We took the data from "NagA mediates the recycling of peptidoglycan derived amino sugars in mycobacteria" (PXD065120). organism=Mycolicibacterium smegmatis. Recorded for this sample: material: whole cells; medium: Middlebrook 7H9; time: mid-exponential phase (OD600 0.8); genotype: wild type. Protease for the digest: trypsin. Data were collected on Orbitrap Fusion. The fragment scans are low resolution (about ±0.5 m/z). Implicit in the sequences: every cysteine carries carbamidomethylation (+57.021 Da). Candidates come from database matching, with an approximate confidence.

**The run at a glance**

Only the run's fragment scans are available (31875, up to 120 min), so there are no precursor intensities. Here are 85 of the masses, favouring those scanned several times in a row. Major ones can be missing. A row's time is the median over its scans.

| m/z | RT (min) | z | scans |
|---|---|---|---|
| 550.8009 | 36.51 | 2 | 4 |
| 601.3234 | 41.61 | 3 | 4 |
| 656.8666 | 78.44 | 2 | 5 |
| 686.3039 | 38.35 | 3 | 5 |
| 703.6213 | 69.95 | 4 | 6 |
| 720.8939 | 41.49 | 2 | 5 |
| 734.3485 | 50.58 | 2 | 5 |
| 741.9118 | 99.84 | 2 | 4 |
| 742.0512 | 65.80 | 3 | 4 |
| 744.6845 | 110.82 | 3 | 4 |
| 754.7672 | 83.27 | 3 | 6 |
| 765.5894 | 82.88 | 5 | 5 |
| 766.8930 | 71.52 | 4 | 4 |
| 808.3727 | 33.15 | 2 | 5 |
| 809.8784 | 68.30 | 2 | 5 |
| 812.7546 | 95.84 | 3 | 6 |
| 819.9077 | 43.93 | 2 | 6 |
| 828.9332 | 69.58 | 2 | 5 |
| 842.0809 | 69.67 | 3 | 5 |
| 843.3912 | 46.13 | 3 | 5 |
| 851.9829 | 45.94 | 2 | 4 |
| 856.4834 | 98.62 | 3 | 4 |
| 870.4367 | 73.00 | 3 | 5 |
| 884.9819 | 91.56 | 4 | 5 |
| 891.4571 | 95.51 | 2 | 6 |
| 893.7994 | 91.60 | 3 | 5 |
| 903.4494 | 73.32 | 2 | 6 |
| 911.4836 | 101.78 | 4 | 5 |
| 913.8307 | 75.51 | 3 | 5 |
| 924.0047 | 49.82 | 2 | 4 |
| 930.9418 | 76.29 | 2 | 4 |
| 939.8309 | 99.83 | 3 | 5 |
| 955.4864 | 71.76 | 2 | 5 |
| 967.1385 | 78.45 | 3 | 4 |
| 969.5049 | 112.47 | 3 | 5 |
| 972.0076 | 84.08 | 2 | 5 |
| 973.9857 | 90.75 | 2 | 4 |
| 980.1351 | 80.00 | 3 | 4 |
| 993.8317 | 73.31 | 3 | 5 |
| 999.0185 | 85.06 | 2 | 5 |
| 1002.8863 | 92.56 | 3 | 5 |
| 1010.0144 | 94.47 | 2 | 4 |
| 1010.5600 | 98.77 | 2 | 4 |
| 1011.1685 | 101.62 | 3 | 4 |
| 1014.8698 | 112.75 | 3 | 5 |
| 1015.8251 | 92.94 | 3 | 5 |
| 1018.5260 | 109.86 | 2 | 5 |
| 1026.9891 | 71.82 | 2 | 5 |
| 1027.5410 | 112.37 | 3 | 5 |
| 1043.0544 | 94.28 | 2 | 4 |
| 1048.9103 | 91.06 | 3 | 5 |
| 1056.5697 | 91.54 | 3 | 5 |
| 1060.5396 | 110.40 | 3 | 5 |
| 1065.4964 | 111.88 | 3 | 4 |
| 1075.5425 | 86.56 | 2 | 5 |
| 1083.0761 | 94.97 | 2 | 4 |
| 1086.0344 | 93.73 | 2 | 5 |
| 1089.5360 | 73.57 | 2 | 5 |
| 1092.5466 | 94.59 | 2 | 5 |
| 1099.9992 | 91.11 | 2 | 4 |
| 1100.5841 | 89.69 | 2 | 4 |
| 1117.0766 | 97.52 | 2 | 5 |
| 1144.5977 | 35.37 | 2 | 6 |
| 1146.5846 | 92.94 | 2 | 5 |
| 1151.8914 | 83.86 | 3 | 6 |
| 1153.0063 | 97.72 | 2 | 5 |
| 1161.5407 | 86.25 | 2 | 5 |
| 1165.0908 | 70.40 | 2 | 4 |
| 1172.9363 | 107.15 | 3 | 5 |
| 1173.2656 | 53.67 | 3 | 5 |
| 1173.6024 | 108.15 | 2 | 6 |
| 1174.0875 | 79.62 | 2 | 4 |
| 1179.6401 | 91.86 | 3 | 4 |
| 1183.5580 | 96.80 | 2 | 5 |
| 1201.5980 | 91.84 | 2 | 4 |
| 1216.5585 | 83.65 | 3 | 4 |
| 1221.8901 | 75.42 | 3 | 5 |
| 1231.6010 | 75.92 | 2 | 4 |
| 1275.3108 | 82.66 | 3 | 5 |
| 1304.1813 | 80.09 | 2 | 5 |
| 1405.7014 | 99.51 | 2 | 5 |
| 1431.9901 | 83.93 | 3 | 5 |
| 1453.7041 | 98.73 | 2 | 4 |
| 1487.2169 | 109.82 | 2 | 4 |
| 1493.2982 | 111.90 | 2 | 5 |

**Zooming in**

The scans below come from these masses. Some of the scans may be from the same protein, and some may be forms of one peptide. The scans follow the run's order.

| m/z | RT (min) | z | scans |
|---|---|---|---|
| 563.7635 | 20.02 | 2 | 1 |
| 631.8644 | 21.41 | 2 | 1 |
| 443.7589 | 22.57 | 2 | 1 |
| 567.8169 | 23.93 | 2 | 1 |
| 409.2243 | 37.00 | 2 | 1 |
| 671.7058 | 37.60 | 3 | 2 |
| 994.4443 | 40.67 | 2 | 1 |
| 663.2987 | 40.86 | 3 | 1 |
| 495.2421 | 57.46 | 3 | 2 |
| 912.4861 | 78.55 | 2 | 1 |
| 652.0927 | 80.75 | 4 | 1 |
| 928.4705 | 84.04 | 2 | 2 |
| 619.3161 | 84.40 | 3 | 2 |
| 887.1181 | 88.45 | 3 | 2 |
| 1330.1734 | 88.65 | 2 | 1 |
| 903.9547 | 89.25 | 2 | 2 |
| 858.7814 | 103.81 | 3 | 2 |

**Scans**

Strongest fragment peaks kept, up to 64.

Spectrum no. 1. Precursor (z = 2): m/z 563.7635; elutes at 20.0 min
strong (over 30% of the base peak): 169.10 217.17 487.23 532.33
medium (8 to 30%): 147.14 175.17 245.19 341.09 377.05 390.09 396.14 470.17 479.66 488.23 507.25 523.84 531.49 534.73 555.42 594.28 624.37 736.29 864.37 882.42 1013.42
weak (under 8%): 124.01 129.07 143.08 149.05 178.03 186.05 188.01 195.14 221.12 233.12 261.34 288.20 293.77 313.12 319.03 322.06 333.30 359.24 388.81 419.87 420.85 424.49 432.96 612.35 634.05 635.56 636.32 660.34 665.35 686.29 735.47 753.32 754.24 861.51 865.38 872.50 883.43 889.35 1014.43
Fragment matches:
mz,ion
147.14,y1
333.30,y3
390.09,y4
487.23,y5
624.37,y6
753.32,y7
377.05,y7++
882.42,y8
1013.42,y9
507.25,y9++
245.19,b2
129.07,y1-H2O
470.17,y5-NH3
736.29,y7-NH3
864.37,y8-H2O
217.17,a2
488.23,y5 M+1
883.43,y8 M+1
1014.43,y9 M+1
Ranking:
#1 LMEEHPGGEK, 0.99

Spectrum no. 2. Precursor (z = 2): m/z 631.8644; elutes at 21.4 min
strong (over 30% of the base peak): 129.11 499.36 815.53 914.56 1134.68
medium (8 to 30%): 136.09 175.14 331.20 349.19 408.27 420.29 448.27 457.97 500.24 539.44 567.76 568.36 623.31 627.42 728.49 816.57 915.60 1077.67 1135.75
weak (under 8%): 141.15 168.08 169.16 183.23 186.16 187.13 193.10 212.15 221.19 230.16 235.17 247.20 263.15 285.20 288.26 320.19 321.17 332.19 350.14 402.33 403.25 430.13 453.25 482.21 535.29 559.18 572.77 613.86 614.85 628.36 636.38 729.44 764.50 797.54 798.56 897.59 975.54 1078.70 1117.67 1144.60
Fragment matches:
mz,ion
175.14,y1
288.26,y2
402.33,y3
499.36,y4
627.42,y5
728.49,y6
815.53,y7
408.27,y7++
914.56,y8
457.97,y8++
1077.67,y9
539.44,y9++
1134.68,y10
567.76,y10++
186.16,b2
349.19,b3
448.27,b4
535.29,b5
636.38,b6
764.50,b7
975.54,b9
797.54,y7-H2O
798.56,y7-NH3
897.59,y8-NH3
1117.67,y10-NH3
168.08,b2-H2O
331.20,b3-H2O
321.17,a3
420.29,a4
136.09,immonium Y
350.14,b3 M+1
500.24,y4 M+1
628.36,y5 M+1
729.44,y6 M+1
816.57,y7 M+1
915.60,y8 M+1
1078.70,y9 M+1
1135.75,y10 M+1
Ranking:
#1 KGYVSTKPNIR, 0.99

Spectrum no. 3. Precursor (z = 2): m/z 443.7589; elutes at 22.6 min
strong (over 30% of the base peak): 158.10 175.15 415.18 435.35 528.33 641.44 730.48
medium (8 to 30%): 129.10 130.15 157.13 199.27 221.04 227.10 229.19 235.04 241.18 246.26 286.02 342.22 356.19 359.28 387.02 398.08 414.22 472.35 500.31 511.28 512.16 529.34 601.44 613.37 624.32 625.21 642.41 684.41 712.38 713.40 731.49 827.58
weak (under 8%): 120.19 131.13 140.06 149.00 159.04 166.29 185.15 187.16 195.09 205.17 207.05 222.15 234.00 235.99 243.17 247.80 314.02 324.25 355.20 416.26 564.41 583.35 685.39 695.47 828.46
Fragment matches:
mz,ion
175.15,y1
246.26,y2
359.28,y3
472.35,y4
601.44,y5
730.48,y6
415.18,b3
528.33,b4
641.44,b5
712.38,b6
157.13,y1-H2O
158.10,y1-NH3
229.19,y2-NH3
342.22,y3-NH3
583.35,y5-H2O
511.28,b4-NH3
624.32,b5-NH3
695.47,b6-NH3
129.10,a1
500.31,a4
613.37,a5
684.41,a6
416.26,b3 M+1
512.16,b4-NH3 M+1
529.34,b4 M+1
642.41,b5 M+1
731.49,y6 M+1
Ranking:
#1 REEILAR, 0.99

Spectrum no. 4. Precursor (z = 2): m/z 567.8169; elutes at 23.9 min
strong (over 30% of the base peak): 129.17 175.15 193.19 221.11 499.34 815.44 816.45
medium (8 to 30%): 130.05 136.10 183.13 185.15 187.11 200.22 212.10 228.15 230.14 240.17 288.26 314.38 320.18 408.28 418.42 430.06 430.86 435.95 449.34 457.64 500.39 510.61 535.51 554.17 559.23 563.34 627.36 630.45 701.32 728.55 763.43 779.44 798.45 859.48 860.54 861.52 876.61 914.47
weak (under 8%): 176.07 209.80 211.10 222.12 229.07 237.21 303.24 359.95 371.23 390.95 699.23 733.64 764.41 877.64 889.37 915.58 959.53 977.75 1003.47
Compared with scan 2, the neutral mass is about 128.10 Da lighter. Recurring here: scan 2's y1, y2, y4, y5, y6, y7, y7++ and y8. Shifted by that mass: that scan's b3 to 221.11 (b2 here), b4 to 320.18 (b3 here).
Fragment matches:
mz,ion
175.15,y1
288.26,y2
499.34,y4
627.36,y5
314.38,y5++
728.55,y6
815.44,y7
408.28,y7++
914.47,y8
221.11,b2
320.18,b3
798.45,y7-NH3
193.19,a2
136.10,immonium Y
500.39,y4 M+1
816.45,y7 M+1
915.58,y8 M+1
Ranking:
#1 GYVSTKPNIR, 0.99

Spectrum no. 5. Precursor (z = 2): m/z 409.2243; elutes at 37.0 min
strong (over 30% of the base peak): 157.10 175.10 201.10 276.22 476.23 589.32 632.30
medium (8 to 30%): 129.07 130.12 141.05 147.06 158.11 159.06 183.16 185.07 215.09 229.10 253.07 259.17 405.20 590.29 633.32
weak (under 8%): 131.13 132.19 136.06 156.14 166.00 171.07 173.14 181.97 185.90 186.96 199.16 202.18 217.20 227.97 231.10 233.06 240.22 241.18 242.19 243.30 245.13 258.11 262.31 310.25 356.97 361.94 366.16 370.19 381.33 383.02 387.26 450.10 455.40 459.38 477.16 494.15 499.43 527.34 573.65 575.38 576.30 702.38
Fragment matches:
mz,ion
175.10,y1
276.22,y2
405.20,y3
476.23,y4
589.32,y5
702.38,y6
229.10,b2
157.10,y1-H2O
258.11,y2-H2O
259.17,y2-NH3
387.26,y3-H2O
201.10,a2
477.16,y4 M+1
590.29,y5 M+1
Ranking:
#1 DLLAETR, 0.99

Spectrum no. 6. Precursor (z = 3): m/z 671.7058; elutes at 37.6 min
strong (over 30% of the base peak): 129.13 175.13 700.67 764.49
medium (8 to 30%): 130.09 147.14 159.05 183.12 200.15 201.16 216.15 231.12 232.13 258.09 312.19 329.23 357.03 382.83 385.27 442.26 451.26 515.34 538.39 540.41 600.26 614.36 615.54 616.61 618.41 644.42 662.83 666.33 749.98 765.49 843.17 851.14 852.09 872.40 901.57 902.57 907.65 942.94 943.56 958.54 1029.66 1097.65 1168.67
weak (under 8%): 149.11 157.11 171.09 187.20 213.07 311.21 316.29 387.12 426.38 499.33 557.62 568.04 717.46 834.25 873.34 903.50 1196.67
Fragment matches:
mz,ion
175.13,y1
312.19,y2
213.07,y3++
538.39,y4
764.49,y6
382.83,y6++
901.57,y7
451.26,y7++
1029.66,y8
387.12,y9+++
615.54,y10++
700.67,y12++
749.98,y13++
843.17,y14++
907.65,y15++
942.94,y16++
200.15,b2
329.23,b3
258.09,b4++
614.36,b5
568.04,b15+++
834.25,y14-H2O++
183.12,b2-NH3
311.21,b3-H2O
616.61,b11-H2O++
515.34,b4 or y8++
159.05,immonium W
765.49,y6 M+1
902.57,y7 M+1
Ranking:
#1 KAEWVGLAEKHPELLHR, 0.99

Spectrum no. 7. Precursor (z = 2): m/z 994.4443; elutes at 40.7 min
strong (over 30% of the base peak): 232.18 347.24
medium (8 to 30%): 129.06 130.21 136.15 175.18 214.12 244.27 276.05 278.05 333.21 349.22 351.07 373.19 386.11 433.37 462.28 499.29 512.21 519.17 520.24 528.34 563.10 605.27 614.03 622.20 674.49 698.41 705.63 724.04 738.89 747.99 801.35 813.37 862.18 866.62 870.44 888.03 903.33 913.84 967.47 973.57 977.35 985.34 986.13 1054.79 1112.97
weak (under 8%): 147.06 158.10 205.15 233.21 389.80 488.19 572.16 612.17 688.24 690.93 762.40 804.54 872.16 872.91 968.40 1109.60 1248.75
Fragment matches:
mz,ion
147.06,y1
278.05,y2
349.22,y3
512.21,y4
499.29,b4
813.37,b8
870.44,b9
572.16,b12++
674.49,b14++
738.89,b15++
129.06,y1-H2O
967.47,b10-H2O
698.41,y6 or b7
136.15,immonium Y
Ranking:
#1 VRQDAGADGDASFGEYAMK, 0.99

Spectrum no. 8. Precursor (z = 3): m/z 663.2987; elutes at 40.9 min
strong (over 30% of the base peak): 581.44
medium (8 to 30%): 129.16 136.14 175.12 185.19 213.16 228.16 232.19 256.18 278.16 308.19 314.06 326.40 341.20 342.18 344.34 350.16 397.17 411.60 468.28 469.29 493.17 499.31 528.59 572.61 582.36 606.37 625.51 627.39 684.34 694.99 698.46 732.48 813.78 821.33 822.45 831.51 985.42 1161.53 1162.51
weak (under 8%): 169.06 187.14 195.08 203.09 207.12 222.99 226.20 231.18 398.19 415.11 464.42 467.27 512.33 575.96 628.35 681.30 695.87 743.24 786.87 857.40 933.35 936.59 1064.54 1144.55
The same neutral mass as scan 7, in a different charge state and at about the same time. Shared peaks include that scan's b4, b12++, y2 and y4.
Fragment matches:
mz,ion
278.16,y2
175.12,y3++
512.33,y4
256.18,b2
499.31,b4
627.39,b6
985.42,b10
572.61,b12++
228.16,a2
350.16,b7++ or y6++
493.17,b10++ or y9-H2O++
698.46,y6 or b7
136.14,immonium Y
628.35,b6 M+1
Ranking:
#1 VRQDAGADGDASFGEYAMK, 0.99

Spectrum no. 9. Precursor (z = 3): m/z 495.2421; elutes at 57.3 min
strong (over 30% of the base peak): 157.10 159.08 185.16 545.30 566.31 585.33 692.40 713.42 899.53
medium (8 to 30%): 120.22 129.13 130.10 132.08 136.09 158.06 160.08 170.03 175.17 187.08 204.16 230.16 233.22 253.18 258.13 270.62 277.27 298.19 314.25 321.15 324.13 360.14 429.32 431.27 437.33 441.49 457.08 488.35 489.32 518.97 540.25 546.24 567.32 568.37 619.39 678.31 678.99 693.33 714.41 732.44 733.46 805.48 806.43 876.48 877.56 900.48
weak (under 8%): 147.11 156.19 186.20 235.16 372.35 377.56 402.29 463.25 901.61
Fragment matches:
mz,ion
175.17,y1
437.33,y3
566.31,y4
713.42,y5
899.53,y6
518.97,y7++
678.31,y10++
186.20,b2
585.33,b5
157.10,y1-H2O
431.27,b4-NH3
120.22,immonium F
136.09,immonium Y
159.08,immonium W
714.41,y5 M+1
Ranking:
#1 KGFDHWFEVYR, 0.99

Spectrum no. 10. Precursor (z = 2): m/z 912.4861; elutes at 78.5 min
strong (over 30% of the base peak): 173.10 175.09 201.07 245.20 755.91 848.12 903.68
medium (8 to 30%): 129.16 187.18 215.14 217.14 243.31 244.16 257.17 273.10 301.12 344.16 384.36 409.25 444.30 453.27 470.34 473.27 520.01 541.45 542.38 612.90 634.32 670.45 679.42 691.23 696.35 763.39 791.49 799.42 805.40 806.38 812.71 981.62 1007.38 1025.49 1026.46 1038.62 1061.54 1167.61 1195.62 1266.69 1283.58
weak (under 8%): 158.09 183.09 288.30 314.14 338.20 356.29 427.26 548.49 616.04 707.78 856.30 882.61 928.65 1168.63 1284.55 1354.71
Fragment matches:
mz,ion
175.09,y1
288.30,y2
444.30,y4
696.35,y6
981.62,y9
1038.62,y10
520.01,y10++
1167.61,y11
1266.69,y12
634.32,y12++
755.91,y14++
812.71,y15++
201.07,b2
314.14,b3
158.09,y1-NH3
427.26,y4-NH3
679.42,y6-NH3
183.09,b2-H2O
882.61,b9-H2O
173.10,a2
903.68,precursor-H2O++
1168.63,y11 M+1
Ranking:
#1 TVLPFVEGGIDHDGVLR, 0.99

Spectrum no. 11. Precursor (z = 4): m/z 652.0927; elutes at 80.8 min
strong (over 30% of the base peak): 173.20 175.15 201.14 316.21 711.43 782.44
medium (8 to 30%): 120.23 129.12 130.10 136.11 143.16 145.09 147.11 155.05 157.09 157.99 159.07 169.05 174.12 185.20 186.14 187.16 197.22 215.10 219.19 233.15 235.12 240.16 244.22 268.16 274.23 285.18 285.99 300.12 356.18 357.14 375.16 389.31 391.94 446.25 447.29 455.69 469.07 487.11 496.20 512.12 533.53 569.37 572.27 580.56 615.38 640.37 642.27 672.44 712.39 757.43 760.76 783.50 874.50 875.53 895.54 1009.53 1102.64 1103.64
Fragment matches:
mz,ion
175.15,y1
274.23,y2
375.16,y3
569.37,y5
285.18,y5++
640.37,y6
711.43,y7
356.18,y7++
782.44,y8
391.94,y8++
895.54,y9
1009.53,y10
173.20,b2
268.16,b3-H2O
145.09,a2
120.23,immonium F
712.39,y7 M+1
783.50,y8 M+1
Ranking:
#1 ATIAFLGLGHMGGPMAANLAAAGHTVR, 0.99

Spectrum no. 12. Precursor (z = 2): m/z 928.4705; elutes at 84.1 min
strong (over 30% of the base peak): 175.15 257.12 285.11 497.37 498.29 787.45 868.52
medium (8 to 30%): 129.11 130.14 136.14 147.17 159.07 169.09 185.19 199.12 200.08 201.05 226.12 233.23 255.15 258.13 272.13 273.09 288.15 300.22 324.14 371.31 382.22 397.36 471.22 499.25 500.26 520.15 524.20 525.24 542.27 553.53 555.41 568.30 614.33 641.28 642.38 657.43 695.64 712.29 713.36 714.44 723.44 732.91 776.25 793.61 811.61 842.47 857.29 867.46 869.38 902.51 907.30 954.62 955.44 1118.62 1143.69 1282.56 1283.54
Fragment matches:
mz,ion
175.15,y1
288.15,y2
1143.69,y11
285.11,b2
471.22,b3
713.36,b5
867.46,b7
257.12,a2
159.07,immonium W
Ranking:
#1 HFWLEGPDGEVISTLR, 0.90

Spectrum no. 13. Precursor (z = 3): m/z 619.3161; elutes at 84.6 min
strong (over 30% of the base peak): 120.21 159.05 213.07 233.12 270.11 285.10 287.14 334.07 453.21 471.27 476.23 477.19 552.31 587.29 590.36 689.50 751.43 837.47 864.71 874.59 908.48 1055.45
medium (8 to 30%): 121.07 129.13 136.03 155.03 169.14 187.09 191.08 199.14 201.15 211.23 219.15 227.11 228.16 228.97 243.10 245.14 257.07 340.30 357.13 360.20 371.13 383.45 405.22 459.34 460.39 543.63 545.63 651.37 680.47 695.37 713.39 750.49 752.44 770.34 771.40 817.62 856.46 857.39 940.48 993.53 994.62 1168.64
Same neutral mass as scan 12, at another charge. The peaks in common include scan 12's b2, b3 and b5.
Fragment matches:
mz,ion
476.23,y4
817.62,y7
874.59,y8
285.10,b2
471.27,b3
713.39,b5
357.13,b5++
770.34,b6
1168.64,b10
270.11,y2-H2O
459.34,y4-NH3
453.21,b3-H2O
695.37,b5-H2O
257.07,a2
120.21,immonium F
159.05,immonium W
477.19,y4 M+1
Ranking:
#1 HFWLEGPDGEVISTLR, 0.99

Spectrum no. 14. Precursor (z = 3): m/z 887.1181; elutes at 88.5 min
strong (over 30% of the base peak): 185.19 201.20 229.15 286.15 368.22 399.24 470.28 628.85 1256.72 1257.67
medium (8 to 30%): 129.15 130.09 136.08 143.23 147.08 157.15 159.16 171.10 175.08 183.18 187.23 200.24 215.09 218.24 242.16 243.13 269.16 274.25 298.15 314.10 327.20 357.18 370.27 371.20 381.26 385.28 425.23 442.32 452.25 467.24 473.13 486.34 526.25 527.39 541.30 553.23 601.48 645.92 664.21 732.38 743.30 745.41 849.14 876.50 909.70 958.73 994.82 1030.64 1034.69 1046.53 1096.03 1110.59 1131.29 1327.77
Fragment matches:
mz,ion
147.08,y1
218.24,y2
381.26,y3
1046.53,y10
1256.72,y12
628.85,y12++
1327.77,y13
909.70,y19++
994.82,y21++
1096.03,y23++
229.15,b2
286.15,b3
399.24,b4
470.28,b5
129.15,y1-H2O
452.25,b5-H2O
201.20,a2
442.32,a5
200.24,y2-H2O or b4++
743.30,b8 or y15++
1131.29,y24++ or b25-H2O++
136.08,immonium Y
1257.67,y12 M+1
Ranking:
#1 DLGLAMAAVSSTGASAPLGSHAAEIYAK, 0.99

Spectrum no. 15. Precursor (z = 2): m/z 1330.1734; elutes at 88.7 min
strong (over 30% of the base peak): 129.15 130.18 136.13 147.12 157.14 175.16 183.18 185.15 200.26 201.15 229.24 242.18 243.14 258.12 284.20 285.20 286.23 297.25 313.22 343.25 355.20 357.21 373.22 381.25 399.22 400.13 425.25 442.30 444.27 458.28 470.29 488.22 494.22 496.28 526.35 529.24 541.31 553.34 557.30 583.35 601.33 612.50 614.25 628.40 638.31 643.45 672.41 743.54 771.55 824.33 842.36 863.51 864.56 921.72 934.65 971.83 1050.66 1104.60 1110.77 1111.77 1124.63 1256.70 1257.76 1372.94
Same neutral mass as scan 14, at another charge and at about the same time. The peaks in common include that scan's b2, b3, b4, b5, y1, y3 and y12.
Fragment matches:
mz,ion
147.12,y1
381.25,y3
494.22,y4
1256.70,y12
229.24,b2
286.23,b3
399.22,b4
470.29,b5
601.33,b6
672.41,b7
842.36,b9
129.15,y1-H2O
583.35,b6-H2O
258.12,a3
743.54,y15++ or b8
136.13,immonium Y
1257.76,y12 M+1
Ranking:
#1 DLGLAMAAVSSTGASAPLGSHAAEIYAK, 0.90

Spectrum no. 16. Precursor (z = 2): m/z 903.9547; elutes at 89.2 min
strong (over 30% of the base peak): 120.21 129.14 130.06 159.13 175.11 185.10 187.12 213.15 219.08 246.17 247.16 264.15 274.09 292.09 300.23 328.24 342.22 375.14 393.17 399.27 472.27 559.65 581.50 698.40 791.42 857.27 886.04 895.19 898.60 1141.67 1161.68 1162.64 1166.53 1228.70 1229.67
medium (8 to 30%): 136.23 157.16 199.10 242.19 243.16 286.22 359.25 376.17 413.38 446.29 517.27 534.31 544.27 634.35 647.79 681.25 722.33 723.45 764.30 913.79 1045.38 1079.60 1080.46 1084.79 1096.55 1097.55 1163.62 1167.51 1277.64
Fragment matches:
mz,ion
175.11,y1
246.17,y2
359.25,y3
472.27,y4
698.40,y6
898.60,y8
1084.79,y10
1141.67,y11
1228.70,y12
292.09,b2
393.17,b3
157.16,y1-H2O
274.09,b2-H2O
375.14,b3-H2O
264.15,a2
895.19,precursor-H2O++
136.23,immonium Y
159.13,immonium W
1229.67,y12 M+1
Ranking:
#1 QYTWSGGESLPELIAR, 0.99

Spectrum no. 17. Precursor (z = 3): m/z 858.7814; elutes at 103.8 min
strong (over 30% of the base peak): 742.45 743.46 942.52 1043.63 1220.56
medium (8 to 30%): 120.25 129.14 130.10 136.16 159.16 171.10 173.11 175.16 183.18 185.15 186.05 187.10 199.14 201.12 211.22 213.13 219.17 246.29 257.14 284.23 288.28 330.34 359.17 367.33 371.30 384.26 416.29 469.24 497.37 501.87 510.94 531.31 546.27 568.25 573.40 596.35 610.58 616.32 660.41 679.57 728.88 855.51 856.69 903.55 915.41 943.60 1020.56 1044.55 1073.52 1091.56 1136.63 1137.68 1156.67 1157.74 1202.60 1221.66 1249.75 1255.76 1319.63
Fragment matches:
mz,ion
246.29,y2
359.17,y3
531.31,y5
742.45,y7
855.51,y8
942.52,y9
1043.63,y10
1156.67,y11
1255.76,y12
1020.56,b11
1091.56,b12
1220.56,b13
1319.63,b14
660.41,b14++
129.14,y1-H2O
130.10,y1-NH3
1073.52,b12-H2O
1202.60,b13-H2O
219.17,a2
743.46,y7 M+1
856.69,y8 M+1
943.60,y9 M+1
1044.55,y10 M+1
1157.74,y11 M+1
1221.66,b13 M+1
Ranking:
#1 VFGTGAEAASEAEVVITSLPNGDIVK, 0.90

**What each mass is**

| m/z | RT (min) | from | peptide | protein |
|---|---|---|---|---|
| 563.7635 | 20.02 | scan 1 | LMEEHPGGEK | ElaA protein (A0QVL3) |
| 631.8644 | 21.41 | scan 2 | KGYVSTKPNIR | 3'-phosphoadenosine 5'-phosphosulfate sulfotransferase (PAPS reductase)/FAD synthetase (I7G3E1) |
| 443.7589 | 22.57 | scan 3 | REEILAR | 3'-phosphoadenosine 5'-phosphosulfate sulfotransferase (PAPS reductase)/FAD synthetase (I7G3E1) |
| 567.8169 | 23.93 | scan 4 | GYVSTKPNIR | 3'-phosphoadenosine 5'-phosphosulfate sulfotransferase (PAPS reductase)/FAD synthetase (I7G3E1) |
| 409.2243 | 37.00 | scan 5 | DLLAETR | ElaA protein (A0QVL3) |
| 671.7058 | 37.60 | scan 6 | KAEWVGLAEKHPELLHR | 3'-phosphoadenosine 5'-phosphosulfate sulfotransferase (PAPS reductase)/FAD synthetase (I7G3E1) |
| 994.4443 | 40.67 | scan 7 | VRQDAGADGDASFGEYAMK | 3'-phosphoadenosine 5'-phosphosulfate sulfotransferase (PAPS reductase)/FAD synthetase (I7G3E1) |
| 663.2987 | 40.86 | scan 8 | VRQDAGADGDASFGEYAMK | 3'-phosphoadenosine 5'-phosphosulfate sulfotransferase (PAPS reductase)/FAD synthetase (I7G3E1) |
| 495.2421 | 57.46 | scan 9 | KGFDHWFEVYR | 3'-phosphoadenosine 5'-phosphosulfate sulfotransferase (PAPS reductase)/FAD synthetase (I7G3E1) |
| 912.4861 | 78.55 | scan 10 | TVLPFVEGGIDHDGVLR | 3'-phosphoadenosine 5'-phosphosulfate sulfotransferase (PAPS reductase)/FAD synthetase (I7G3E1) |
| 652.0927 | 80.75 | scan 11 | ATIAFLGLGHMGGPMAANLAAAGHTVR | mmsB |
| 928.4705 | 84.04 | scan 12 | HFWLEGPDGEVISTLR | ElaA protein (A0QVL3) |
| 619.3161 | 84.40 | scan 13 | HFWLEGPDGEVISTLR | ElaA protein (A0QVL3) |
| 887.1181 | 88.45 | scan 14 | DLGLAMAAVSSTGASAPLGSHAAEIYAK | mmsB |
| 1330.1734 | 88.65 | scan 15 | DLGLAMAAVSSTGASAPLGSHAAEIYAK | mmsB |
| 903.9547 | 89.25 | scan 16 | QYTWSGGESLPELIAR | 3'-phosphoadenosine 5'-phosphosulfate sulfotransferase (PAPS reductase)/FAD synthetase (I7G3E1) |
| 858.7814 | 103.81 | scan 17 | VFGTGAEAASEAEVVITSLPNGDIVK | mmsB |

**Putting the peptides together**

- Scans 1, 5, 12 and 13: 3 peptides of ElaA protein (MSMEG_2614, A0QVL3). These scans cover residues 44-76 of its 157 residues.
- Scans 2, 3, 4, 6, 7, 8, 9, 10 and 16: 8 peptides of 3'-phosphoadenosine 5'-phosphosulfate sulfotransferase (PAPS reductase)/FAD synthetase (MSMEI_1210, I7G3E1). These scans cover residues 87-97, 140-167, 196-212, 220-238 and 241-263 of its 302 residues.
- Scans 11, 14, 15 and 17: 3 peptides of 3-hydroxyisobutyrate dehydrogenase (mmsB, A0QSJ0). These scans cover residues 2-28, 47-72 and 244-271 of its 290 residues.